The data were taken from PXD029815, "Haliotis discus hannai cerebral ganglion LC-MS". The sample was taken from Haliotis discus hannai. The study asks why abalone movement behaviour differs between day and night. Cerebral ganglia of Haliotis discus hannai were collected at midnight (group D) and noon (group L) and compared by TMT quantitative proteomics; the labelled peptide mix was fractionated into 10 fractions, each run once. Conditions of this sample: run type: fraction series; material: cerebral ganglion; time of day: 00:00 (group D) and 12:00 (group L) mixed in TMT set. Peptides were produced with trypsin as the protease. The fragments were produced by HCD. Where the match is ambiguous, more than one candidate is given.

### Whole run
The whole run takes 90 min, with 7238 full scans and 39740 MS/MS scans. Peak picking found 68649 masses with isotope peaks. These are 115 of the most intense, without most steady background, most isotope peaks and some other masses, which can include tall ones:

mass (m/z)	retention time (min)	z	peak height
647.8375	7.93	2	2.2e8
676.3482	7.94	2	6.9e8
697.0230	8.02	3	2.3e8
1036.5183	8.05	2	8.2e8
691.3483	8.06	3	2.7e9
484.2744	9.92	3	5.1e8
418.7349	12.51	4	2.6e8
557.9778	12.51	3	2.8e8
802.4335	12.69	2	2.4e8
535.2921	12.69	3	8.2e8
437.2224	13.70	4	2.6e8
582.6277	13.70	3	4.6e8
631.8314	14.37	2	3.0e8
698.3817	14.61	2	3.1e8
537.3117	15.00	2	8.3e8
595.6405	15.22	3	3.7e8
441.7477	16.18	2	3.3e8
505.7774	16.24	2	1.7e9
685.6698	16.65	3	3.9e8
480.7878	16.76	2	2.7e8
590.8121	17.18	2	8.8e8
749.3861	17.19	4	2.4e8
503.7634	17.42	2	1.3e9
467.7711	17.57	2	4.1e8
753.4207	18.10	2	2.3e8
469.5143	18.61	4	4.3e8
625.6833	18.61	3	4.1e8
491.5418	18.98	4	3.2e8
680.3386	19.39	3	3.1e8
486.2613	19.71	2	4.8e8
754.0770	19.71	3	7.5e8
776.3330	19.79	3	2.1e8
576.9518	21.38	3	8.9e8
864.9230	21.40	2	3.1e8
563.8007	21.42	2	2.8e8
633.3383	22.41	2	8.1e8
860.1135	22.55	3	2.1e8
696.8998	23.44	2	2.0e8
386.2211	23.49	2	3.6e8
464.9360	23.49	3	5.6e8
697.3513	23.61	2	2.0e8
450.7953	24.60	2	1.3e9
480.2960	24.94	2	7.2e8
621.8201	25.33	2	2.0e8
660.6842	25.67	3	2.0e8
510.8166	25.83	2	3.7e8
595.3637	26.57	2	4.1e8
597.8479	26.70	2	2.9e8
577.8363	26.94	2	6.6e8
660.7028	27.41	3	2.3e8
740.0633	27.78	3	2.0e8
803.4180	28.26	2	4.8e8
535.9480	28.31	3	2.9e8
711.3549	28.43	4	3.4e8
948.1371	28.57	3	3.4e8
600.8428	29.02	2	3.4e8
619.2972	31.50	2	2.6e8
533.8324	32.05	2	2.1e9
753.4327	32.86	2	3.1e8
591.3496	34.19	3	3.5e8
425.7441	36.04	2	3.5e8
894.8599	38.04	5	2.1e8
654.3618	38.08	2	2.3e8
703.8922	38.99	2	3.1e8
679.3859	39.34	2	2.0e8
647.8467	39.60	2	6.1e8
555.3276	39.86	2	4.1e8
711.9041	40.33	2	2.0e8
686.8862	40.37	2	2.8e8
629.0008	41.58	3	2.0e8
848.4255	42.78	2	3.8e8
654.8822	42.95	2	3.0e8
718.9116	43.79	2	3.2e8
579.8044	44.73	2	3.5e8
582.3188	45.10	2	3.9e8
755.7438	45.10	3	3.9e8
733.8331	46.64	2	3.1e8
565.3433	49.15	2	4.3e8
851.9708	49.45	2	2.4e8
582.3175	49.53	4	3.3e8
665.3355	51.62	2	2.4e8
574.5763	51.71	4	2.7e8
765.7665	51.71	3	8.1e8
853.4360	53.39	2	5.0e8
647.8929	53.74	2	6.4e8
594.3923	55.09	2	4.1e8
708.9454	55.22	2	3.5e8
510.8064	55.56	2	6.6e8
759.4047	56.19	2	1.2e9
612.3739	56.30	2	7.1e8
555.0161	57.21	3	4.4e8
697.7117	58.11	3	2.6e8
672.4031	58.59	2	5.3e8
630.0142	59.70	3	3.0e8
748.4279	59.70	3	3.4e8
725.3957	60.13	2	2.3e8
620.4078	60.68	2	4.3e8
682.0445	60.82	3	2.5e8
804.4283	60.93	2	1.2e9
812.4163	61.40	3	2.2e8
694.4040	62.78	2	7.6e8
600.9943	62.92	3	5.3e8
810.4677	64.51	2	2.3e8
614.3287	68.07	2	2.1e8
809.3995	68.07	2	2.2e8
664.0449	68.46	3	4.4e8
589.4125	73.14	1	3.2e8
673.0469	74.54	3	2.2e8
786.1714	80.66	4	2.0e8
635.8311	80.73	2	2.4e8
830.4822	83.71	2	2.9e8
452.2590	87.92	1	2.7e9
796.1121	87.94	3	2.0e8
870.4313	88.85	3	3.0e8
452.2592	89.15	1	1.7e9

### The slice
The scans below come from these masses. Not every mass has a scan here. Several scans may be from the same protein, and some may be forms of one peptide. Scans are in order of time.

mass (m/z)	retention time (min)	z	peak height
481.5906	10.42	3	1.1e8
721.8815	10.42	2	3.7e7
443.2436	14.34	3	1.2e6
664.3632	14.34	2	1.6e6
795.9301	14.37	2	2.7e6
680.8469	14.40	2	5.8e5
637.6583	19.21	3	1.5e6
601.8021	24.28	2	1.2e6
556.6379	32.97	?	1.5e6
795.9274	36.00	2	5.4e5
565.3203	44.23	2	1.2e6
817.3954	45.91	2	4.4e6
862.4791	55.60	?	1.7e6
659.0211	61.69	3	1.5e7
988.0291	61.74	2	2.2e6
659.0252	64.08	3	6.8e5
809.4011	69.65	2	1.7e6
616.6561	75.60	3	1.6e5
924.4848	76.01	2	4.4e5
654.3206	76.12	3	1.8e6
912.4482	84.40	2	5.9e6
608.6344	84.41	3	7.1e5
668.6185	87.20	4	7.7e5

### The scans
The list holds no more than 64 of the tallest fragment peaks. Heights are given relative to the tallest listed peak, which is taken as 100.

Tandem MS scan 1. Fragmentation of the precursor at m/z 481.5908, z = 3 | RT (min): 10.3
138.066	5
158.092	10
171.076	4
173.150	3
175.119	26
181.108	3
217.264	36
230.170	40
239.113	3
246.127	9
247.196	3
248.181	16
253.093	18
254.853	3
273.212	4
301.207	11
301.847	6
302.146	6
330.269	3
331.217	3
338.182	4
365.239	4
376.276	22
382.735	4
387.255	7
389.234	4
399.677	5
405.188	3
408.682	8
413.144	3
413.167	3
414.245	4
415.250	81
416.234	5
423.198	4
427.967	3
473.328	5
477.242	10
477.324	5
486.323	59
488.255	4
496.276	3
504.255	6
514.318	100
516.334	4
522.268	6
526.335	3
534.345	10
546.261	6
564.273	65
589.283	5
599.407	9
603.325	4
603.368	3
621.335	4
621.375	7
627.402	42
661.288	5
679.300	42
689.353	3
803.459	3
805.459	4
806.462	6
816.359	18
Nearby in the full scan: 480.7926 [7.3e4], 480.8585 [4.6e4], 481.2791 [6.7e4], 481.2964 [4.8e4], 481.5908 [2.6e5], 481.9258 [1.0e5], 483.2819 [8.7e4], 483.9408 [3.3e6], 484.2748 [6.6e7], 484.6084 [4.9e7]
Possible peptides: {"[TMT6plex]-ANVIHDSGTGSR": "very strong"}
Protein: Hemocyanin type 1 (A0A7R6RYX0, Haliotis discus)
Peak identities:
m/z 175.119: y1
m/z 477.242: y5
m/z 564.273: y6
m/z 679.300: y7
m/z 816.359: y8
m/z 408.682: y8++
m/z 301.207: b1
m/z 415.250: b2
m/z 514.318: b3
m/z 627.402: b4
m/z 382.735: b5++
m/z 158.092: y1-NH3
m/z 302.146: y3-NH3
m/z 546.261: y6-H2O
m/z 661.288: y7-H2O
m/z 399.677: y8-H2O++
m/z 273.212: a1
m/z 387.255: a2
m/z 486.323: a3
m/z 599.407: a4
m/z 253.093: HD internal
m/z 230.170: intact tag

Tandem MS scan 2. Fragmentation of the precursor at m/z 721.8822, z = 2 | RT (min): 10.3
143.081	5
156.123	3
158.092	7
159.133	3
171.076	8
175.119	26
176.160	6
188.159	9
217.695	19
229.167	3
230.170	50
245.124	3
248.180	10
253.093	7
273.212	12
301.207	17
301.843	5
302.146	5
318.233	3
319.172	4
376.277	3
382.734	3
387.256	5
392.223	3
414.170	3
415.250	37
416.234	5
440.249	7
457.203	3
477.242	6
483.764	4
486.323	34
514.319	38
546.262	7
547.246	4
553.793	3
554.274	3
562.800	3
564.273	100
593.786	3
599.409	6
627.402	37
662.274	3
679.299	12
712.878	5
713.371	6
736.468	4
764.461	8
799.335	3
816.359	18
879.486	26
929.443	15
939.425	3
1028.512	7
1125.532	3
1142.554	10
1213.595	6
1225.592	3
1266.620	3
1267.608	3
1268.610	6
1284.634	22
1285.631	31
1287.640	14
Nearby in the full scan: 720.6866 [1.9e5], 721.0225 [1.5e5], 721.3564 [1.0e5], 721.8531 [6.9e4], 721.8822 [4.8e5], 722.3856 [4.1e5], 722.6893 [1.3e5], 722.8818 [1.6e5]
Same neutral mass as scan 1, in a different charge state and at about the same time. The peaks in common include scan 1's b2, b3, b4, y1, y5, y6, y7 and y8.
Possible peptides: {"[TMT6plex]-ANVIHDSGTGSR": "very strong"}
Protein: Hemocyanin type 1 (A0A7R6RYX0, Haliotis discus)
Peak identities:
m/z 175.119: y1
m/z 319.172: y3
m/z 477.242: y5
m/z 564.273: y6
m/z 679.299: y7
m/z 816.359: y8
m/z 929.443: y9
m/z 1028.512: y10
m/z 1142.554: y11
m/z 301.207: b1
m/z 415.250: b2
m/z 514.319: b3
m/z 627.402: b4
m/z 764.461: b5
m/z 879.486: b6
m/z 440.249: b6++
m/z 483.764: b7++
m/z 562.800: b9++
m/z 158.092: y1-NH3
m/z 245.124: y2-NH3
m/z 302.146: y3-NH3
m/z 546.262: y6-H2O
m/z 547.246: y6-NH3
m/z 662.274: y7-NH3
m/z 799.335: y8-NH3
m/z 1125.532: y11-NH3
m/z 553.793: b9-H2O++
m/z 273.212: a1
m/z 387.256: a2
m/z 486.323: a3
m/z 599.409: a4
m/z 736.468: a5
m/z 712.878: precursor-H2O++
m/z 713.371: precursor-NH3++
m/z 253.093: HD internal
m/z 230.170: intact tag

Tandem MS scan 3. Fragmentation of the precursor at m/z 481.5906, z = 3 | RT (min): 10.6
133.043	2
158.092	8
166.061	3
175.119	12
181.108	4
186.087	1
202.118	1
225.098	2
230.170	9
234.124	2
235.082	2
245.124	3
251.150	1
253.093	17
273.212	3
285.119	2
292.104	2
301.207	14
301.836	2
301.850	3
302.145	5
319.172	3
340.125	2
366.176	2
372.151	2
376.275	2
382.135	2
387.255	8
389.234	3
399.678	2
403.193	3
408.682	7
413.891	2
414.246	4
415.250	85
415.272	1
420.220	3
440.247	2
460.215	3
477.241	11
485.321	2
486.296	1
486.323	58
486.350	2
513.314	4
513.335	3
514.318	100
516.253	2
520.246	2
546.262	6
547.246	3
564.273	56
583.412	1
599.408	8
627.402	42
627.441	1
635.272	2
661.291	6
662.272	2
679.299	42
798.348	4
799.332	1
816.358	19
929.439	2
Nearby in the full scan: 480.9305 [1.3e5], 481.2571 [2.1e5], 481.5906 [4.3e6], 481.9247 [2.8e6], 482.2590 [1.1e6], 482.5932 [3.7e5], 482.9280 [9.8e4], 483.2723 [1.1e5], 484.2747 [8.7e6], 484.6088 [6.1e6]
The same neutral mass as scan 2, at another charge and at about the same time. Shared peaks include that scan's b6++, y1, y3, y5, y6, y7, y8 and y9.
Possible peptides: {"[TMT6plex]-ANVIHDSGTGSR": "very strong"}
Protein: Hemocyanin type 1 (A0A7R6RYX0, Haliotis discus)
Peak identities:
m/z 175.119: y1
m/z 319.172: y3
m/z 420.220: y4
m/z 477.241: y5
m/z 564.273: y6
m/z 679.299: y7
m/z 816.358: y8
m/z 408.682: y8++
m/z 929.439: y9
m/z 301.207: b1
m/z 415.250: b2
m/z 514.318: b3
m/z 627.402: b4
m/z 440.247: b6++
m/z 158.092: y1-NH3
m/z 245.124: y2-NH3
m/z 302.145: y3-NH3
m/z 403.193: y4-NH3
m/z 460.215: y5-NH3
m/z 546.262: y6-H2O
m/z 547.246: y6-NH3
m/z 661.291: y7-H2O
m/z 662.272: y7-NH3
m/z 798.348: y8-H2O
m/z 799.332: y8-NH3
m/z 399.678: y8-H2O++
m/z 273.212: a1
m/z 387.255: a2
m/z 486.323: a3
m/z 599.408: a4
m/z 225.098: HD-CO internal
m/z 251.150: IH internal
m/z 253.093: HD internal
m/z 340.125: HDS internal
m/z 366.176: IHD internal
m/z 230.170: intact tag

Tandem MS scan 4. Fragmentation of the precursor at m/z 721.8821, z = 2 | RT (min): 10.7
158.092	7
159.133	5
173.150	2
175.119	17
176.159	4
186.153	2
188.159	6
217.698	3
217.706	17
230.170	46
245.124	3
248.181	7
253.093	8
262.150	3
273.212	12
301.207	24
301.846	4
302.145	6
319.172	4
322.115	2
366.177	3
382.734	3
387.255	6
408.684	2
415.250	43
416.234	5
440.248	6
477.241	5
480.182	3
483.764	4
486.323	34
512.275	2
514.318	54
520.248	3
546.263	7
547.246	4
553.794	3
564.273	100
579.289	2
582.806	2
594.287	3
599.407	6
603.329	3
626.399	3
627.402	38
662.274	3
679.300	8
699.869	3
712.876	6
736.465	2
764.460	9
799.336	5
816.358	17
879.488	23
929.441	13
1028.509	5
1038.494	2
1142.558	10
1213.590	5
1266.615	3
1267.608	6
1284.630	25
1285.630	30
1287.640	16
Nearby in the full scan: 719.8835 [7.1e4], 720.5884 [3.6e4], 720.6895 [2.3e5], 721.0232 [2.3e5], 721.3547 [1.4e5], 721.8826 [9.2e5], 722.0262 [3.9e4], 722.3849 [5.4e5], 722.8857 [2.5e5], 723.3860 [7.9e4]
Same precursor as scan 2 and at about the same time. Shared peaks include that scan's y3, y5, y6, y7, y8, y9, y10 and y11.
Possible peptides: {"[TMT6plex]-ANVIHDSGTGSR": "very strong"}
Protein: Hemocyanin type 1 (A0A7R6RYX0, Haliotis discus)
Peak identities:
m/z 175.119: y1
m/z 262.150: y2
m/z 319.172: y3
m/z 477.241: y5
m/z 564.273: y6
m/z 679.300: y7
m/z 816.358: y8
m/z 408.684: y8++
m/z 929.441: y9
m/z 1028.509: y10
m/z 1142.558: y11
m/z 301.207: b1
m/z 415.250: b2
m/z 514.318: b3
m/z 627.402: b4
m/z 764.460: b5
m/z 879.488: b6
m/z 440.248: b6++
m/z 483.764: b7++
m/z 512.275: b8++
m/z 158.092: y1-NH3
m/z 245.124: y2-NH3
m/z 302.145: y3-NH3
m/z 546.263: y6-H2O
m/z 547.246: y6-NH3
m/z 662.274: y7-NH3
m/z 799.336: y8-NH3
m/z 553.794: b9-H2O++
m/z 273.212: a1
m/z 387.255: a2
m/z 486.323: a3
m/z 599.407: a4
m/z 736.465: a5
m/z 712.876: precursor-H2O++
m/z 253.093: HD internal
m/z 366.177: IHD internal
m/z 230.170: intact tag

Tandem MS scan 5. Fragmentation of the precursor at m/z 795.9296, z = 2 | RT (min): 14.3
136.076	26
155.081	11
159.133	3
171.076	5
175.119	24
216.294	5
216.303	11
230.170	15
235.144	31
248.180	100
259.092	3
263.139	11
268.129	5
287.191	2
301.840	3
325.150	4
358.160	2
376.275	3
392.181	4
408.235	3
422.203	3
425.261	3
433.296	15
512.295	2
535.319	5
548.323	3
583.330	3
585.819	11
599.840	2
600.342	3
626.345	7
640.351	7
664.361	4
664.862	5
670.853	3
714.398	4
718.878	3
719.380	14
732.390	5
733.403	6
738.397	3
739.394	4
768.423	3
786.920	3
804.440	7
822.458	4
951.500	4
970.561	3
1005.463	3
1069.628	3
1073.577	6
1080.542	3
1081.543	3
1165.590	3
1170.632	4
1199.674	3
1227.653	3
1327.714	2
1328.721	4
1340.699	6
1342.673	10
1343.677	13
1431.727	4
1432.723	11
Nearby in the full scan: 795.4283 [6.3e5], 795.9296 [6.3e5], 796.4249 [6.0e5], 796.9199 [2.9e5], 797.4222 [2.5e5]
Possible peptides: {"[TMT6plex]-YVEEVTGASHIR via the M+1 peak": "strong"}
Protein: Hemocyanin type 1 (A0A7R6RYX0, Haliotis discus)
Peak identities:
m/z 175.119: y1
m/z 425.261: y3
m/z 512.295: y4
m/z 583.330: y5
m/z 640.351: y6
m/z 1165.590: b9
m/z 408.235: y3-NH3
m/z 822.458: y8-H2O
m/z 951.500: y9-H2O
m/z 1080.542: y10-H2O
m/z 786.920: precursor-NH3++
m/z 136.076: immonium Y
m/z 230.170: intact tag
m/z 1081.543: y10-H2O M+1

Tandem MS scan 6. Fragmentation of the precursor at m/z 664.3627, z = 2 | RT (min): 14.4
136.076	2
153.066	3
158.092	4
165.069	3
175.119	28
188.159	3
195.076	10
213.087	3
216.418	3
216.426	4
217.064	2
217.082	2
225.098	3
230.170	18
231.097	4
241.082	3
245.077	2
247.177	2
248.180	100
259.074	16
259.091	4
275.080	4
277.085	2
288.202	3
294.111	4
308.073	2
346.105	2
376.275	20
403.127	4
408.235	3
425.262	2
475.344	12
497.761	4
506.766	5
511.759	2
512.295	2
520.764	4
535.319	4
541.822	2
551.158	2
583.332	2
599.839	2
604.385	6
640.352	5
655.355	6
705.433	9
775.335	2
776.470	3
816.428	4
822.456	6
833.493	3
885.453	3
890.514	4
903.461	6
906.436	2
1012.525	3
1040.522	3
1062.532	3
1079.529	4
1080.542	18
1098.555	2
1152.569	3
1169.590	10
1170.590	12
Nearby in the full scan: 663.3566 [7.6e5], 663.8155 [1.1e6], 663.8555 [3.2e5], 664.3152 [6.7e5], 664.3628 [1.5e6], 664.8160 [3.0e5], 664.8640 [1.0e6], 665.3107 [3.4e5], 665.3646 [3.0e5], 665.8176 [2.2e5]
Possible peptides: {"[TMT6plex]-EEVTGASHIR": "very strong"}
Protein: Hemocyanin type 1 (A0A7R6RYX0, Haliotis discus)
Peak identities:
m/z 175.119: y1
m/z 288.202: y2
m/z 425.262: y3
m/z 512.295: y4
m/z 583.332: y5
m/z 640.352: y6
m/z 816.428: b6
m/z 903.461: b7
m/z 1040.522: b8
m/z 520.764: b8++
m/z 158.092: y1-NH3
m/z 408.235: y3-NH3
m/z 822.456: y8-H2O
m/z 885.453: b7-H2O
m/z 511.759: b8-H2O++
m/z 1012.525: a8
m/z 655.355: precursor-H2O++
m/z 230.170: intact tag

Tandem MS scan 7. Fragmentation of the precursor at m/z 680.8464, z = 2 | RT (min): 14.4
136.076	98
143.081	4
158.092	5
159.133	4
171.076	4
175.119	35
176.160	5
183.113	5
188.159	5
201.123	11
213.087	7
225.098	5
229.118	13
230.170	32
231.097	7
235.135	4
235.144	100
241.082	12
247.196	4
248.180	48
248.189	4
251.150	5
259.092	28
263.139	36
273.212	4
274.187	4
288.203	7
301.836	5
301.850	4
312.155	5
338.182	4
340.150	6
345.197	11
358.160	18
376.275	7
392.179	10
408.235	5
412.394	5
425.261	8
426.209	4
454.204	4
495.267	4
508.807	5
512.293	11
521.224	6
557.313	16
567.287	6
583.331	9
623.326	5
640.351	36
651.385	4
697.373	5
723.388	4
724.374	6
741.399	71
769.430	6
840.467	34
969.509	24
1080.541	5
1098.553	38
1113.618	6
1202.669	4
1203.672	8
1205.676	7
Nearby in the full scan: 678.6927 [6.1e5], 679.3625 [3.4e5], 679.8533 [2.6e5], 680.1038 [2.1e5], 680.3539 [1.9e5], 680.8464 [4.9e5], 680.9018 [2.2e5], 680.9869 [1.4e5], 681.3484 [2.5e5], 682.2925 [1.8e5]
Against scan 6, the neutral mass is about 32.97 Da heavier. Shared peaks include scan 6's y1, y2, y3, y4, y5 and y6.
Possible peptides: {"YVEEVTGASHIR": "very strong"}
Protein: Hemocyanin type 1 (A0A7R6RYX0, Haliotis discus)
Peak identities:
m/z 175.119: y1
m/z 288.203: y2
m/z 425.261: y3
m/z 512.293: y4
m/z 583.331: y5
m/z 640.351: y6
m/z 741.399: y7
m/z 840.467: y8
m/z 969.509: y9
m/z 1098.553: y10
m/z 263.139: b2
m/z 392.179: b3
m/z 521.224: b4
m/z 158.092: y1-NH3
m/z 408.235: y3-NH3
m/z 495.267: y4-NH3
m/z 623.326: y6-NH3
m/z 723.388: y7-H2O
m/z 724.374: y7-NH3
m/z 1080.541: y10-H2O
m/z 235.144: a2
m/z 183.113: VT-H2O internal
m/z 201.123: VT internal
m/z 225.098: SH internal
m/z 229.118: VE internal
m/z 231.097: EE-CO internal
m/z 241.082: EE-H2O internal
m/z 251.150: HI internal
m/z 259.092: EE internal
m/z 338.182: SHI internal
m/z 340.150: VEE-H2O internal
m/z 358.160: VEE internal
m/z 136.076: immonium Y

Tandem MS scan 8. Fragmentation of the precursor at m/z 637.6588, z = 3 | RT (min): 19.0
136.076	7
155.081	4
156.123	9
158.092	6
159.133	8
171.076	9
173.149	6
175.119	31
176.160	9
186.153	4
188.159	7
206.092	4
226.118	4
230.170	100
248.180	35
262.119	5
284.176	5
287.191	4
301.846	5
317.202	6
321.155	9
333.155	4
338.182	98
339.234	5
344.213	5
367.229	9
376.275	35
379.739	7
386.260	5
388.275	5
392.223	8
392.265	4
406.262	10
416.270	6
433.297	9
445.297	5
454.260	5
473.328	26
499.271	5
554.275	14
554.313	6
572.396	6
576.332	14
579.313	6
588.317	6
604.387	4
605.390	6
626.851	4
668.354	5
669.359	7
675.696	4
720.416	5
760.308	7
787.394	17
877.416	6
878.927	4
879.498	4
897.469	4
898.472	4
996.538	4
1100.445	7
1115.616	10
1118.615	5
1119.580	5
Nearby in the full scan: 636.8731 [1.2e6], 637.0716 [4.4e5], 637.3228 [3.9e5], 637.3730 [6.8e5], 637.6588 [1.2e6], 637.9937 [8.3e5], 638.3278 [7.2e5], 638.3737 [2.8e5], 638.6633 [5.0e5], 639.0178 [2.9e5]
Possible peptides: {"[TMT6plex]-HSK[TMT6plex]PQDC[Carbamidomethyl]FDYR": "very strong"}
Protein: Hemocyanin type 1 (A0A7R6RYX0, Haliotis discus)
Peak identities:
m/z 175.119: y1
m/z 338.182: y2
m/z 760.308: y5
m/z 1100.445: y8
m/z 367.229: b1
m/z 454.260: b2
m/z 406.262: b3++
m/z 576.332: b6++
m/z 787.394: b9++
m/z 158.092: y1-NH3
m/z 321.155: y2-NH3
m/z 339.234: a1
m/z 136.076: immonium Y
m/z 230.170: intact tag

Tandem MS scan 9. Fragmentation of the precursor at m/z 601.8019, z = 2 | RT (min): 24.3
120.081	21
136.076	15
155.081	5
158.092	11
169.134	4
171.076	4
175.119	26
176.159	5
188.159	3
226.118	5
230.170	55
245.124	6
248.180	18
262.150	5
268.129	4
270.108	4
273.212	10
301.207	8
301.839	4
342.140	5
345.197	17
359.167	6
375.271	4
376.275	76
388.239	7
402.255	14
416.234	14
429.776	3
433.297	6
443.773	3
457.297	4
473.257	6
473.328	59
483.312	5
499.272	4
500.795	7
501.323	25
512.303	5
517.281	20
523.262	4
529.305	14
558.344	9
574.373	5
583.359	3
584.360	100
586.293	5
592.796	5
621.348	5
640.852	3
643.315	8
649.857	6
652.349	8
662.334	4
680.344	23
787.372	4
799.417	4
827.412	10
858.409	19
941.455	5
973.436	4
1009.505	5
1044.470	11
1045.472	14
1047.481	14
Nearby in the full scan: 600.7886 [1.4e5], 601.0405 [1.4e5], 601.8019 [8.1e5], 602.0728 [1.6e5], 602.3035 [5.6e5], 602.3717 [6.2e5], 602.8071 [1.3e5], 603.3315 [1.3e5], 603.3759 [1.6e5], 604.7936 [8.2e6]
Possible peptides: {"[TMT6plex]-DATYFNSR": "very strong"}
Protein: Hemocyanin type 1 (A0A7R6RYX0, Haliotis discus)
Peak identities:
m/z 175.119: y1
m/z 262.150: y2
m/z 523.262: y4
m/z 787.372: y6
m/z 858.409: y7
m/z 345.197: b1
m/z 416.234: b2
m/z 517.281: b3
m/z 680.344: b4
m/z 827.412: b5
m/z 941.455: b6
m/z 158.092: y1-NH3
m/z 245.124: y2-NH3
m/z 359.167: y3-NH3
m/z 499.272: b3-H2O
m/z 662.334: b4-H2O
m/z 388.239: a2
m/z 652.349: a4
m/z 799.417: a5
m/z 592.796: precursor-H2O++
m/z 120.081: immonium F
m/z 136.076: immonium Y
m/z 230.170: intact tag

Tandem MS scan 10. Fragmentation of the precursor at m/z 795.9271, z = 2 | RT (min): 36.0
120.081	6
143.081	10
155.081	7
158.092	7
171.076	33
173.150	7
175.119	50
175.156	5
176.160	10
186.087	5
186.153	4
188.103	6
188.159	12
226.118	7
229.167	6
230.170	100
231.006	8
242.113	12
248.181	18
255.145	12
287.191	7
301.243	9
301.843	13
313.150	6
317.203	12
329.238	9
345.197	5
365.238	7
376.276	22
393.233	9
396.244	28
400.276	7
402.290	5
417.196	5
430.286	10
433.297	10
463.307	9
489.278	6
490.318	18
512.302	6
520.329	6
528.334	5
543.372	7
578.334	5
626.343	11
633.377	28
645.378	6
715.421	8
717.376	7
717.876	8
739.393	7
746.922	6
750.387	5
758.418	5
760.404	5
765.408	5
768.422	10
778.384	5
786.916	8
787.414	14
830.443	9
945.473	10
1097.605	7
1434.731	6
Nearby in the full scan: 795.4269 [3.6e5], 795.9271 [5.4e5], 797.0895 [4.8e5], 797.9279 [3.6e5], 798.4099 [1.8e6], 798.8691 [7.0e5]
Possible peptides: {"[TMT6plex]-YVEEVTGASHIR via the M+1 peak": "weak"}
Protein: Hemocyanin type 1 (A0A7R6RYX0, Haliotis discus), if the peptide is right
Peak identities:
m/z 175.119: y1
m/z 512.302: y4
m/z 393.233: b1
m/z 750.387: b4
m/z 158.092: y1-NH3
m/z 365.238: a1
m/z 786.916: precursor-NH3++
m/z 230.170: intact tag
m/z 787.414: precursor-NH3++ M+1

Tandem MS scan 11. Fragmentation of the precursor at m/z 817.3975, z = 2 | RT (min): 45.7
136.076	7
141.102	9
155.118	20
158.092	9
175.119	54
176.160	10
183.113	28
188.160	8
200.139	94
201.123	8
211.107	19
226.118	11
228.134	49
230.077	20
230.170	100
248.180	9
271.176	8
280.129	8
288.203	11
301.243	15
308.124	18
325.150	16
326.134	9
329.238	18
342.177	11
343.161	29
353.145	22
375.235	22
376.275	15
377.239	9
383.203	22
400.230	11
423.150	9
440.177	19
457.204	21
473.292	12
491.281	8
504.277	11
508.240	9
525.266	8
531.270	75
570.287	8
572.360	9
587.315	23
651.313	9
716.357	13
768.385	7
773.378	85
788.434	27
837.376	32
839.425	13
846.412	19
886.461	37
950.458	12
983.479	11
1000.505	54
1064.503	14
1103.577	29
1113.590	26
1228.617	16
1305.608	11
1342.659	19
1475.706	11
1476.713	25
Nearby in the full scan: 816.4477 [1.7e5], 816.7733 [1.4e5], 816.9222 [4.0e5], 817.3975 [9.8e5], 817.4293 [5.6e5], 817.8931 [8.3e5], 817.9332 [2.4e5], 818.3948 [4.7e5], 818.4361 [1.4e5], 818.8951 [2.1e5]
Possible peptides: {"NLNDLNLGEM[Oxidation]ESLR": "very strong"}
Protein: Hemocyanin type 1 (A0A7R6RYX0, Haliotis discus)
Peak identities:
m/z 175.119: y1
m/z 288.203: y2
m/z 375.235: y3
m/z 504.277: y4
m/z 651.313: y5
m/z 837.376: y7
m/z 950.458: y8
m/z 1064.503: y9
m/z 228.134: b2
m/z 342.177: b3
m/z 457.204: b4
m/z 570.287: b5
m/z 983.479: b9
m/z 158.092: y1-NH3
m/z 271.176: y2-NH3
m/z 587.315: y5-CH4SO
m/z 716.357: y6-CH4SO
m/z 773.378: y7-CH4SO
m/z 886.461: y8-CH4SO
m/z 1000.505: y9-CH4SO
m/z 1113.590: y10-CH4SO
m/z 1228.617: y11-CH4SO
m/z 1342.659: y12-CH4SO
m/z 211.107: b2-NH3
m/z 325.150: b3-NH3
m/z 440.177: b4-NH3
m/z 200.139: a2
m/z 343.161: LND internal

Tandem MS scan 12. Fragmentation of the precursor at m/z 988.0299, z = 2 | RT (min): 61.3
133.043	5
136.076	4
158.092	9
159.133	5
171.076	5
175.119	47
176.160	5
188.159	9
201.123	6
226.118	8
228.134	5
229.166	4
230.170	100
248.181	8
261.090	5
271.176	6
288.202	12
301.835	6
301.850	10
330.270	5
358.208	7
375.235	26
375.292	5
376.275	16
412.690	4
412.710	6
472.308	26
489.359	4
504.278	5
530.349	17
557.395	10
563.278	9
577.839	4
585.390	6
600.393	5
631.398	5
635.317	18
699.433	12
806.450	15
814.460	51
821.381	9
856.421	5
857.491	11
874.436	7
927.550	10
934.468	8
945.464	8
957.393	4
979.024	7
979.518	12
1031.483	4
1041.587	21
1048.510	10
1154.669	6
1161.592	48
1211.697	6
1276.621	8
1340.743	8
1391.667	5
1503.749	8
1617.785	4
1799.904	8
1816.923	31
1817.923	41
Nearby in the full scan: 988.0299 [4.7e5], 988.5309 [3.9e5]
Relative to scan 11, the neutral mass is about 341.26 Da heavier. The peaks in common include scan 11's y1, y2, y3 and y4.
Possible peptides: {"K[TMT6plex]NLNDLNLGEMESLR": "moderate", "[TMT6plex]-KNLNDLNLGEMESLR": "very weak"}
Localization is not certain.
Protein: Hemocyanin type 1 (A0A7R6RYX0, Haliotis discus)
Peak identities (best match):
m/z 175.119: y1
m/z 288.202: y2
m/z 375.235: y3
m/z 504.278: y4
m/z 635.317: y5
m/z 821.381: y7
m/z 934.468: y8
m/z 1048.510: y9
m/z 1161.592: y10
m/z 1276.621: y11
m/z 1503.749: y13
m/z 1617.785: y14
m/z 472.308: b2
m/z 585.390: b3
m/z 699.433: b4
m/z 814.460: b5
m/z 927.550: b6
m/z 1041.587: b7
m/z 1154.669: b8
m/z 577.839: b8++
m/z 1211.697: b9
m/z 1340.743: b10
m/z 158.092: y1-NH3
m/z 271.176: y2-NH3
m/z 358.208: y3-NH3
m/z 1031.483: y9-NH3
m/z 330.270: a1
m/z 557.395: a3
m/z 979.024: precursor-H2O++
m/z 979.518: precursor-NH3++
m/z 201.123: SL internal
m/z 228.134: NL internal
m/z 261.090: EM internal
m/z 230.170: intact tag

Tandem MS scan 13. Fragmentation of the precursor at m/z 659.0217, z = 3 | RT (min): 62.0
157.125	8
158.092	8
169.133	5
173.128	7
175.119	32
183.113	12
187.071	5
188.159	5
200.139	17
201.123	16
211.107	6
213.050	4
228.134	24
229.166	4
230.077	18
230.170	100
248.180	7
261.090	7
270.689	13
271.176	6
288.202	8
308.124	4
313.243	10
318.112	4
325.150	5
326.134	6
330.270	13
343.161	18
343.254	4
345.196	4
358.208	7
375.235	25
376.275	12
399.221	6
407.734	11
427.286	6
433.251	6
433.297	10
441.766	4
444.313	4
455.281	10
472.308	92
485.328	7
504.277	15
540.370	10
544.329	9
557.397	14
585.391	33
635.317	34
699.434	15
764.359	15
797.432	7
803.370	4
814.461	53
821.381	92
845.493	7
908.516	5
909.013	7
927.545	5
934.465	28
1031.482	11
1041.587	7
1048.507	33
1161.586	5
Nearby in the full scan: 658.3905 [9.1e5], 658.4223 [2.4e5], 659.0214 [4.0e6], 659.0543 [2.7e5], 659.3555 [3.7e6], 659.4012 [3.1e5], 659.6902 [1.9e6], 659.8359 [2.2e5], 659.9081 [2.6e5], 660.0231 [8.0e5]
Relative to scan 11, this peptide measures about 341.26 Da heavier. Shared peaks include that scan's y1, y2, y3 and y4.
Possible peptides: {"K[TMT6plex]NLNDLNLGEMESLR": "strong", "[TMT6plex]-KNLNDLNLGEMESLR": "very weak"}
Localization is not certain.
Protein: Hemocyanin type 1 (A0A7R6RYX0, Haliotis discus)
Peak identities (best match):
m/z 175.119: y1
m/z 288.202: y2
m/z 375.235: y3
m/z 504.277: y4
m/z 635.317: y5
m/z 764.359: y6
m/z 821.381: y7
m/z 934.465: y8
m/z 1048.507: y9
m/z 1161.586: y10
m/z 472.308: b2
m/z 585.391: b3
m/z 699.434: b4
m/z 814.461: b5
m/z 407.734: b5++
m/z 927.545: b6
m/z 1041.587: b7
m/z 158.092: y1-NH3
m/z 271.176: y2-NH3
m/z 358.208: y3-NH3
m/z 803.370: y7-H2O
m/z 1031.482: y9-NH3
m/z 455.281: b2-NH3
m/z 797.432: b5-NH3
m/z 399.221: b5-NH3++
m/z 330.270: a1
m/z 444.313: a2
m/z 557.397: a3
m/z 173.128: SL-CO internal
m/z 183.113: SL-H2O internal
m/z 187.071: GE internal
m/z 200.139: NL-CO internal
m/z 201.123: SL internal
m/z 228.134: NL internal
m/z 230.077: ND internal
m/z 261.090: EM internal
m/z 318.112: GEM internal
m/z 343.161: LND internal
m/z 230.170: intact tag

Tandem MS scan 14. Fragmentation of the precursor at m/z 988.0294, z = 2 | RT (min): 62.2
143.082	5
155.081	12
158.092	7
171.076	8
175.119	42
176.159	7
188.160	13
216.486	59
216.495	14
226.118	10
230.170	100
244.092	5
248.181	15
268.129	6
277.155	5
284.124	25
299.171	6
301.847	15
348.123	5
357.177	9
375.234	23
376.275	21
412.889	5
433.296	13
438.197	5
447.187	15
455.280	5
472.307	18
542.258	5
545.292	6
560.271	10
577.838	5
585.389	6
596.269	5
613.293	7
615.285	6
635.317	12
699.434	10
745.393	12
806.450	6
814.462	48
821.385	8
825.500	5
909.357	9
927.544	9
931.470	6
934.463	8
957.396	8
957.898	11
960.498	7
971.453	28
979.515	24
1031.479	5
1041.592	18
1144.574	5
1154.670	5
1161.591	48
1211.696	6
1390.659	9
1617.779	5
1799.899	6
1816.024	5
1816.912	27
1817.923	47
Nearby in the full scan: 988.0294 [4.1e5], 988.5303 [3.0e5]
Same neutral mass as scan 13, in a different charge state and at about the same time. Recurring here: scan 13's b6, b7, y1, y3, y5, y7, y8 and y10.
Possible peptides: {"K[TMT6plex]NLNDLNLGEMESLR": "moderate", "[TMT6plex]-KNLNDLNLGEMESLR": "very weak"}
Localization is not certain.
Protein: Hemocyanin type 1 (A0A7R6RYX0, Haliotis discus)
Peak identities (best match):
m/z 175.119: y1
m/z 375.234: y3
m/z 635.317: y5
m/z 821.385: y7
m/z 934.463: y8
m/z 1161.591: y10
m/z 1390.659: y12
m/z 1617.779: y14
m/z 472.307: b2
m/z 585.389: b3
m/z 699.434: b4
m/z 814.462: b5
m/z 927.544: b6
m/z 1041.592: b7
m/z 1154.670: b8
m/z 577.838: b8++
m/z 1211.696: b9
m/z 158.092: y1-NH3
m/z 1031.479: y9-NH3
m/z 1144.574: y10-NH3
m/z 455.280: b2-NH3
m/z 979.515: precursor-NH3++
m/z 348.123: MES internal
m/z 230.170: intact tag

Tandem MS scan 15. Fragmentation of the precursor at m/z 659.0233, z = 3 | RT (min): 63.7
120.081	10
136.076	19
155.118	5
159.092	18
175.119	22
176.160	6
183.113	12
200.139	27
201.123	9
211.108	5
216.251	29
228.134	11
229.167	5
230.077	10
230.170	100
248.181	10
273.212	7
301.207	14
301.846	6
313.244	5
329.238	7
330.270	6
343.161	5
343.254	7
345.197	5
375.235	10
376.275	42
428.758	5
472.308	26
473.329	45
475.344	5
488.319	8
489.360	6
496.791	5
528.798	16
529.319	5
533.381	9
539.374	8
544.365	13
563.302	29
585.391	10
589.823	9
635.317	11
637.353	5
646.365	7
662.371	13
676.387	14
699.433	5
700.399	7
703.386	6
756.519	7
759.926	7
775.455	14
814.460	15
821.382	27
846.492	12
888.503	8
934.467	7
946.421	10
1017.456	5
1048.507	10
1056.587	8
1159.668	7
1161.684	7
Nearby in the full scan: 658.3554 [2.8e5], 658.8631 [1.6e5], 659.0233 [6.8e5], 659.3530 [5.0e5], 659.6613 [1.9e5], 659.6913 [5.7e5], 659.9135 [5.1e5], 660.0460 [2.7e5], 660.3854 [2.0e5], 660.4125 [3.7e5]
The same precursor as scan 13, but 2 min later. Recurring here: scan 13's b4, b5, y1, y3, y5, y7, y8 and y9.
Possible peptides: {"K[TMT6plex]NLNDLNLGEMESLR": "very strong"}
Protein: Hemocyanin type 1 (A0A7R6RYX0, Haliotis discus)
Peak identities:
m/z 175.119: y1
m/z 375.235: y3
m/z 635.317: y5
m/z 821.382: y7
m/z 934.467: y8
m/z 1048.507: y9
m/z 472.308: b2
m/z 585.391: b3
m/z 699.433: b4
m/z 814.460: b5
m/z 330.270: a1
m/z 230.170: intact tag

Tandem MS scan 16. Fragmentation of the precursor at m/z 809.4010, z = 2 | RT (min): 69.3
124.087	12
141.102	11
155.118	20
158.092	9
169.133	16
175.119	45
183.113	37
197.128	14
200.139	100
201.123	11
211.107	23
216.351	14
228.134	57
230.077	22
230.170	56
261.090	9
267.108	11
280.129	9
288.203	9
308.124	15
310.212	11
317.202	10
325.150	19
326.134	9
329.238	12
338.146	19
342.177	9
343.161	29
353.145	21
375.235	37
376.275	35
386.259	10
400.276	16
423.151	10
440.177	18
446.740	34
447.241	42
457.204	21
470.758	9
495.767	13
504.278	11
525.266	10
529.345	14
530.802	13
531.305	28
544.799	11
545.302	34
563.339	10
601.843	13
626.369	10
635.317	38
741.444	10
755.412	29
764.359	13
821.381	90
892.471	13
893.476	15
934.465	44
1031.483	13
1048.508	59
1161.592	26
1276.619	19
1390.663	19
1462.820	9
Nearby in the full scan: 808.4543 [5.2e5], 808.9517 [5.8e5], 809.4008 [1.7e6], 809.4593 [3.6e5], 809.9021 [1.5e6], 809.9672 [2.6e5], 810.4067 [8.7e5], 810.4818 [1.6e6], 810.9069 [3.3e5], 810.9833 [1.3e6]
Against scan 11, this peptide measures about 15.99 Da lighter. Recurring here: that scan's b2, b3, b4, y1, y2, y3 and y4. Moved by the same mass: that scan's y5 to 635.317, y7 to 821.381, y8 to 934.465, y9 to 1048.508.
Possible peptides: {"NLNDLNLGEMESLR": "very strong"}
Protein: Hemocyanin type 1 (A0A7R6RYX0, Haliotis discus)
Peak identities:
m/z 175.119: y1
m/z 288.203: y2
m/z 375.235: y3
m/z 504.278: y4
m/z 635.317: y5
m/z 764.359: y6
m/z 821.381: y7
m/z 934.465: y8
m/z 1048.508: y9
m/z 1161.592: y10
m/z 1276.619: y11
m/z 1390.663: y12
m/z 228.134: b2
m/z 342.177: b3
m/z 457.204: b4
m/z 158.092: y1-NH3
m/z 1031.483: y9-NH3
m/z 211.107: b2-NH3
m/z 325.150: b3-NH3
m/z 440.177: b4-NH3
m/z 200.139: a2
m/z 183.113: SL-H2O internal
m/z 201.123: SL internal
m/z 230.077: ND internal
m/z 261.090: EM internal
m/z 343.161: LND internal

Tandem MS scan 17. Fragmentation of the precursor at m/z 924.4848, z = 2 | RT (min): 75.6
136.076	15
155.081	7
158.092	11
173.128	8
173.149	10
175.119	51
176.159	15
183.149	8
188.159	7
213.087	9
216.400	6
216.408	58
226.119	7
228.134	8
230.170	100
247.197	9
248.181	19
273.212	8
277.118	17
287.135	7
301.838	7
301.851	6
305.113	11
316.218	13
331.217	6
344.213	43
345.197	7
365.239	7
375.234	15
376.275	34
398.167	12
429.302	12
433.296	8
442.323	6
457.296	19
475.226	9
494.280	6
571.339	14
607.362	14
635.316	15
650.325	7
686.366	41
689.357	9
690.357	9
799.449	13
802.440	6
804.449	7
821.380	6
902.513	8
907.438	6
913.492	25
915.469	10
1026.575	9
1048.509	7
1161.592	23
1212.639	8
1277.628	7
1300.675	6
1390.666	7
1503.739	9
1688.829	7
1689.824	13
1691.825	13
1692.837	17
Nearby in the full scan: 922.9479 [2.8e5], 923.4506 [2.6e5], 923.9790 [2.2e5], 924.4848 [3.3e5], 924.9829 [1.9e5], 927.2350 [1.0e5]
Possible peptides: {"[TMT6plex]-NLNDLNLGEMESLR via the M+1 peak": "very strong"}
Protein: Hemocyanin type 1 (A0A7R6RYX0, Haliotis discus)
Peak identities:
m/z 175.119: y1
m/z 375.234: y3
m/z 635.316: y5
m/z 821.380: y7
m/z 1048.509: y9
m/z 1161.592: y10
m/z 1390.666: y12
m/z 1503.739: y13
m/z 344.213: b1
m/z 457.296: b2
m/z 571.339: b3
m/z 686.366: b4
m/z 799.449: b5
m/z 913.492: b6
m/z 1026.575: b7
m/z 1212.639: b9
m/z 158.092: y1-NH3
m/z 316.218: a1
m/z 429.302: a2
m/z 915.469: precursor-NH3++
m/z 230.170: intact tag

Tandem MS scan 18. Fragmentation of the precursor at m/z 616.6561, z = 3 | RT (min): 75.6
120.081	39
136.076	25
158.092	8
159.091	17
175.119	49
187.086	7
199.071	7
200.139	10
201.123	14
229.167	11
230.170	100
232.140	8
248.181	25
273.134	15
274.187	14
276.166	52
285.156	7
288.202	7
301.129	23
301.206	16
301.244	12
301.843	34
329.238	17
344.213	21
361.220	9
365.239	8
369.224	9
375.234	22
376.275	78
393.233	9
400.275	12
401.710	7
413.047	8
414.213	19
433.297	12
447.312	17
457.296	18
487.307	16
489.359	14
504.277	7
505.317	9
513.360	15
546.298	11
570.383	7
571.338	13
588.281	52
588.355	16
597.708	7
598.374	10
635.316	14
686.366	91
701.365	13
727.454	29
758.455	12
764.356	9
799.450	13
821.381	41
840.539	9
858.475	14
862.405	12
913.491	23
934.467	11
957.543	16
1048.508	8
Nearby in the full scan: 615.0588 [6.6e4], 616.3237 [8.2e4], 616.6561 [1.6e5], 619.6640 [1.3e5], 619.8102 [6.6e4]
Possible peptides: {"[TMT6plex]-NLNDLNLGEMESLR via the M+1 peak": "very strong"}
Protein: Hemocyanin type 1 (A0A7R6RYX0, Haliotis discus)
Peak identities:
m/z 175.119: y1
m/z 288.202: y2
m/z 375.234: y3
m/z 504.277: y4
m/z 635.316: y5
m/z 764.356: y6
m/z 821.381: y7
m/z 934.467: y8
m/z 1048.508: y9
m/z 344.213: b1
m/z 457.296: b2
m/z 571.338: b3
m/z 686.366: b4
m/z 799.450: b5
m/z 913.491: b6
m/z 158.092: y1-NH3
m/z 285.156: NLG internal
m/z 230.170: intact tag

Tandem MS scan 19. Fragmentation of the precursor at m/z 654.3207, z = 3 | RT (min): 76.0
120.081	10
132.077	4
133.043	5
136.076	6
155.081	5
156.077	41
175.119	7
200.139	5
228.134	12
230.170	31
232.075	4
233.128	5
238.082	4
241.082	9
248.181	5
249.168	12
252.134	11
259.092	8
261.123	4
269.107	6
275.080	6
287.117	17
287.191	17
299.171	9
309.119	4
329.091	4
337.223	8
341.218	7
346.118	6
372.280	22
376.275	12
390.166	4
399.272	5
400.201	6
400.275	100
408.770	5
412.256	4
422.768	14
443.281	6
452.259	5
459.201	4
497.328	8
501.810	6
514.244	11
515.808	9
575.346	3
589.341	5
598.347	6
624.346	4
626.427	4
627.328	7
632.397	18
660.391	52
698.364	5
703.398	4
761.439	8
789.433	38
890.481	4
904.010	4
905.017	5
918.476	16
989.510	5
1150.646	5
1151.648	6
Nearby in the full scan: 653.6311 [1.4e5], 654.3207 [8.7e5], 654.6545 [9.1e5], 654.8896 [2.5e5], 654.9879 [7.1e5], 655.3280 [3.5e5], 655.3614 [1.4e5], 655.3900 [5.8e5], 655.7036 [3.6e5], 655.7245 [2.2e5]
Possible peptides: {"[TMT6plex]-GLPYEEANC[Carbamidomethyl]AINLMH": "very strong"}
Protein: Hemocyanin type 1 (A0A7R6RYX0, Haliotis discus)
Peak identities:
m/z 156.077: y1
m/z 287.117: y2
m/z 400.201: y3
m/z 514.244: y4
m/z 627.328: y5
m/z 698.364: y6
m/z 287.191: b1
m/z 400.275: b2
m/z 497.328: b3
m/z 660.391: b4
m/z 789.433: b5
m/z 918.476: b6
m/z 989.510: b7
m/z 269.107: y2-H2O
m/z 372.280: a2
m/z 632.397: a4
m/z 761.439: a5
m/z 890.481: a6
m/z 200.139: IN-CO internal
m/z 228.134: IN internal
m/z 232.075: C[Carbamidomethyl]A internal
m/z 233.128: PY-CO internal
m/z 241.082: EE-H2O internal
m/z 259.092: EE internal
m/z 261.123: PY internal
m/z 275.080: NC[Carbamidomethyl] internal
m/z 299.171: AIN internal
m/z 341.218: INL internal
m/z 346.118: ANC[Carbamidomethyl] internal
m/z 390.166: PYE internal
m/z 412.256: AINL internal
m/z 459.201: NC[Carbamidomethyl]AI internal
m/z 133.043: immonium C(cam)
m/z 136.076: immonium Y
m/z 230.170: intact tag

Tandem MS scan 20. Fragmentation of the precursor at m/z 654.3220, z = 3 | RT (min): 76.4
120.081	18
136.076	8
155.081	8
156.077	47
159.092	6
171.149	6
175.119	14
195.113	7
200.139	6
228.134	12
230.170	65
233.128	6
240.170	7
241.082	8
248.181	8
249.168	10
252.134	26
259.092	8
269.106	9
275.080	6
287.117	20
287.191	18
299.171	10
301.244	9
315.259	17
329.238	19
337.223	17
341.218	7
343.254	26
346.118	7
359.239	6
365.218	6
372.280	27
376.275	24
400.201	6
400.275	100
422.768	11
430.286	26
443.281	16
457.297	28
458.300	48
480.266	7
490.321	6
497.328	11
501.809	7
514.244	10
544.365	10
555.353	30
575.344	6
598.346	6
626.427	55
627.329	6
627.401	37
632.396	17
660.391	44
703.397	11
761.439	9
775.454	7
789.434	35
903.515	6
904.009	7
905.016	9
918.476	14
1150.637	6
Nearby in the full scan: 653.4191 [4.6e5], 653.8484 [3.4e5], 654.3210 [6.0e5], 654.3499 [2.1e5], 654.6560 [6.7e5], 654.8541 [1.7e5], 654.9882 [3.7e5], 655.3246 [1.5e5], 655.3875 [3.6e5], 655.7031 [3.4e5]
Same precursor as scan 19 and at about the same time. The peaks in common include that scan's b4, b5, b6, y1, y2, y3, y4 and y5.
Possible peptides: {"[TMT6plex]-GLPYEEANC[Carbamidomethyl]AINLMH": "very strong"}
Protein: Hemocyanin type 1 (A0A7R6RYX0, Haliotis discus)
Peak identities:
m/z 156.077: y1
m/z 287.117: y2
m/z 400.201: y3
m/z 514.244: y4
m/z 627.329: y5
m/z 287.191: b1
m/z 400.275: b2
m/z 497.328: b3
m/z 660.391: b4
m/z 789.434: b5
m/z 918.476: b6
m/z 269.106: y2-H2O
m/z 372.280: a2
m/z 632.396: a4
m/z 761.439: a5
m/z 299.171: AIN internal
m/z 341.218: INL internal
m/z 346.118: ANC[Carbamidomethyl] internal
m/z 136.076: immonium Y
m/z 230.170: intact tag

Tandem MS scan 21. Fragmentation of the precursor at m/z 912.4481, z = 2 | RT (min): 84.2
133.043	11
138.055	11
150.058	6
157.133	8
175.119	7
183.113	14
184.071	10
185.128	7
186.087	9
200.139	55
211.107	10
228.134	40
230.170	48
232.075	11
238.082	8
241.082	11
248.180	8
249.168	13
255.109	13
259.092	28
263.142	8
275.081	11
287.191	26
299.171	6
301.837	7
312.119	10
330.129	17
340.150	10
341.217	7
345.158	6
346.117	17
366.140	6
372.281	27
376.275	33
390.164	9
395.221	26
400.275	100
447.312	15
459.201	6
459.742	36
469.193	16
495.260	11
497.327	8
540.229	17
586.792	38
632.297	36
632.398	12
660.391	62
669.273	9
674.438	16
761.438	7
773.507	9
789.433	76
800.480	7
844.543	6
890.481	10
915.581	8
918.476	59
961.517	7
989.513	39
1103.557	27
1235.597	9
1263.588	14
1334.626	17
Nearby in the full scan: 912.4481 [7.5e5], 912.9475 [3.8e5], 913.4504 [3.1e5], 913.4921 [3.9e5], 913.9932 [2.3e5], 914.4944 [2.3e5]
Against scan 19, this peptide measures about 137.06 Da lighter. The peaks in common include scan 19's b1, b2, b3, b4, b5, b6 and b7. Shifted by that mass: that scan's y2 to 150.058 (y1 here), y3 to 263.142 (y2 here).
Possible peptides: {"[TMT6plex]-GLPYEEANC[Carbamidomethyl]AINLM": "very strong"}
Protein: Hemocyanin type 1 (A0A7R6RYX0, Haliotis discus)
Peak identities:
m/z 150.058: y1
m/z 263.142: y2
m/z 287.191: b1
m/z 400.275: b2
m/z 497.327: b3
m/z 660.391: b4
m/z 789.433: b5
m/z 918.476: b6
m/z 989.513: b7
m/z 1103.557: b8
m/z 1263.588: b9
m/z 1334.626: b10
m/z 372.281: a2
m/z 632.398: a4
m/z 761.438: a5
m/z 890.481: a6
m/z 961.517: a7
m/z 1235.597: a9
m/z 299.171: AIN internal
m/z 312.119: EEA-H2O internal
m/z 330.129: EEA internal
m/z 341.217: INL internal
m/z 345.158: C[Carbamidomethyl]AI internal
m/z 346.117: ANC[Carbamidomethyl] internal
m/z 390.164: PYE internal
m/z 459.201: NC[Carbamidomethyl]AI internal
m/z 133.043: immonium C(cam)
m/z 230.170: intact tag

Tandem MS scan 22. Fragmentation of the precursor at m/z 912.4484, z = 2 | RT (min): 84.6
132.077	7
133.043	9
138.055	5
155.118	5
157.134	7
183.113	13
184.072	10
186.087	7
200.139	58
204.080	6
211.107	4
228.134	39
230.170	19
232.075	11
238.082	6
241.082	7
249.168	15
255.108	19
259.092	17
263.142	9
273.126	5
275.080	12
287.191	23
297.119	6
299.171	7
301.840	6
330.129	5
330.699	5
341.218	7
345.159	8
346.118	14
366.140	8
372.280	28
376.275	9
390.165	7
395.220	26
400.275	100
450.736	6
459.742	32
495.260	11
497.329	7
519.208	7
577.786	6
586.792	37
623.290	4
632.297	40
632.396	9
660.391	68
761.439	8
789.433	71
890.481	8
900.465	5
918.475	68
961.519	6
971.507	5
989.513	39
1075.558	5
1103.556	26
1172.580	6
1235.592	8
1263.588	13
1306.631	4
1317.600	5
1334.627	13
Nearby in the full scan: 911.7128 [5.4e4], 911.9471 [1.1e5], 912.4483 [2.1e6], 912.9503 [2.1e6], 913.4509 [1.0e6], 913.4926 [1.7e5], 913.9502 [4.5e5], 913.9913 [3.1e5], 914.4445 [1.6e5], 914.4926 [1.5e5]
Same precursor as scan 21 and at about the same time. Shared peaks include that scan's b4, b5, b6, b7, b8, b9, b10 and y2.
Possible peptides: {"[TMT6plex]-GLPYEEANC[Carbamidomethyl]AINLM": "very strong"}
Protein: Hemocyanin type 1 (A0A7R6RYX0, Haliotis discus)
Peak identities:
m/z 263.142: y2
m/z 287.191: b1
m/z 400.275: b2
m/z 497.329: b3
m/z 660.391: b4
m/z 789.433: b5
m/z 918.475: b6
m/z 989.513: b7
m/z 1103.556: b8
m/z 1263.588: b9
m/z 1334.627: b10
m/z 900.465: b6-H2O
m/z 971.507: b7-H2O
m/z 1317.600: b10-NH3
m/z 372.280: a2
m/z 632.396: a4
m/z 761.439: a5
m/z 890.481: a6
m/z 961.519: a7
m/z 1075.558: a8
m/z 1235.592: a9
m/z 1306.631: a10
m/z 186.087: AN internal
m/z 200.139: IN-CO internal
m/z 204.080: C[Carbamidomethyl]A-CO internal
m/z 228.134: IN internal
m/z 232.075: C[Carbamidomethyl]A internal
m/z 241.082: EE-H2O internal
m/z 259.092: EE internal
m/z 275.080: NC[Carbamidomethyl] internal
m/z 299.171: AIN internal
m/z 330.129: EEA internal
m/z 341.218: INL internal
m/z 345.159: C[Carbamidomethyl]AI internal
m/z 346.118: ANC[Carbamidomethyl] internal
m/z 390.165: PYE internal
m/z 519.208: PYEE internal
m/z 133.043: immonium C(cam)
m/z 230.170: intact tag

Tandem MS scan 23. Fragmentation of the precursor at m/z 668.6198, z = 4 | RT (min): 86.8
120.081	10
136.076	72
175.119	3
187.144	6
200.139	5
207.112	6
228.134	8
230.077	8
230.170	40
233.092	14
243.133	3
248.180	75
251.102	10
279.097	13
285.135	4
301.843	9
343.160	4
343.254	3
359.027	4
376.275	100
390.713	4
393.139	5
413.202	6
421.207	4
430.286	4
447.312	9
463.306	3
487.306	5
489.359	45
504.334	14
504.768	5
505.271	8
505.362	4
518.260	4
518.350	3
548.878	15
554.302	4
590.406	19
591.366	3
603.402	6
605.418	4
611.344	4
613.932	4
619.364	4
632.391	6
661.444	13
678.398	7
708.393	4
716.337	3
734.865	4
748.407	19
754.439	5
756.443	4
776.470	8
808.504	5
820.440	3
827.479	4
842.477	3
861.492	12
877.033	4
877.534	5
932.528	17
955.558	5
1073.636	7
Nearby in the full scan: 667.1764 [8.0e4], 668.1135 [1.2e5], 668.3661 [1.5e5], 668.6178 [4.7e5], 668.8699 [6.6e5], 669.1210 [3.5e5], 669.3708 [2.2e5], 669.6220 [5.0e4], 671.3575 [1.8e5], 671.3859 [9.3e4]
Possible peptides: {"[TMT6plex]-YDNLEFHHLSIPSLDATLK[TMT6plex]": "moderate"}
Protein: Hemocyanin type 1 (A0A7R6RYX0, Haliotis discus), if the peptide is right
Peak identities:
m/z 376.275: y1
m/z 489.359: y2
m/z 590.406: y3
m/z 661.444: y4
m/z 776.470: y5
m/z 1073.636: y8
m/z 343.160: DNL internal
m/z 413.202: PSLD internal
m/z 120.081: immonium F
m/z 136.076: immonium Y
m/z 230.170: intact tag

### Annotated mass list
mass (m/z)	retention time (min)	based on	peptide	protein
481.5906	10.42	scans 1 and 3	[TMT6plex]-ANVIHDSGTGSR	Hemocyanin type 1 (A0A7R6RYX0)
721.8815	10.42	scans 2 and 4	[TMT6plex]-ANVIHDSGTGSR	Hemocyanin type 1 (A0A7R6RYX0)
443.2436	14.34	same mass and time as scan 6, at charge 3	[TMT6plex]-EEVTGASHIR	Hemocyanin type 1 (A0A7R6RYX0)
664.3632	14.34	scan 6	[TMT6plex]-EEVTGASHIR	Hemocyanin type 1 (A0A7R6RYX0)
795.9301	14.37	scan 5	[TMT6plex]-YVEEVTGASHIR via the M+1 peak	Hemocyanin type 1 (A0A7R6RYX0)
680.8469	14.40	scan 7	YVEEVTGASHIR	Hemocyanin type 1 (A0A7R6RYX0)
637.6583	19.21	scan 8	[TMT6plex]-HSK[TMT6plex]PQDC[Carbamidomethyl]FDYR	Hemocyanin type 1 (A0A7R6RYX0)
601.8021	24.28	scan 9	[TMT6plex]-DATYFNSR	Hemocyanin type 1 (A0A7R6RYX0)
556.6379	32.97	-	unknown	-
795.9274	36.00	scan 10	[TMT6plex]-YVEEVTGASHIR via the M+1 peak (uncertain)	Hemocyanin type 1 (A0A7R6RYX0), if the peptide is right
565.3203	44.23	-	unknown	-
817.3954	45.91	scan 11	NLNDLNLGEM[Oxidation]ESLR	Hemocyanin type 1 (A0A7R6RYX0)
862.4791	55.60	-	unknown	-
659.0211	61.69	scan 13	K[TMT6plex]NLNDLNLGEMESLR (site uncertain)	Hemocyanin type 1 (A0A7R6RYX0)
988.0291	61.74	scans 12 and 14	K[TMT6plex]NLNDLNLGEMESLR (site uncertain)	Hemocyanin type 1 (A0A7R6RYX0)
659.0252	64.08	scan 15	K[TMT6plex]NLNDLNLGEMESLR	Hemocyanin type 1 (A0A7R6RYX0)
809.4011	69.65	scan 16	NLNDLNLGEMESLR	Hemocyanin type 1 (A0A7R6RYX0)
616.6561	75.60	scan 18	[TMT6plex]-NLNDLNLGEMESLR via the M+1 peak	Hemocyanin type 1 (A0A7R6RYX0)
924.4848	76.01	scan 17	[TMT6plex]-NLNDLNLGEMESLR via the M+1 peak	Hemocyanin type 1 (A0A7R6RYX0)
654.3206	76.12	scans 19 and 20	[TMT6plex]-GLPYEEANC[Carbamidomethyl]AINLMH	Hemocyanin type 1 (A0A7R6RYX0)
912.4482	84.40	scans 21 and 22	[TMT6plex]-GLPYEEANC[Carbamidomethyl]AINLM	Hemocyanin type 1 (A0A7R6RYX0)
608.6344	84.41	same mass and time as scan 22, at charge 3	[TMT6plex]-GLPYEEANC[Carbamidomethyl]AINLM	Hemocyanin type 1 (A0A7R6RYX0)
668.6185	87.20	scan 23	[TMT6plex]-YDNLEFHHLSIPSLDATLK[TMT6plex] (uncertain)	Hemocyanin type 1 (A0A7R6RYX0), if the peptide is right

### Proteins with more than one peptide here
- Scans 1, 2, 3, 4, 5, 6, 7, 8, 9, 11, 12, 13, 14, 15, 16, 17, 18, 19, 20, 21 and 22: 9 peptides of Hemocyanin type 1 (A0A7R6RYX0, Haliotis discus). These scans cover residues 1249-1260, 1265-1291, 1375-1382, 1490-1504 and 1524-1534 of its 3420 residues. Scans 10 and 23 may belong here too.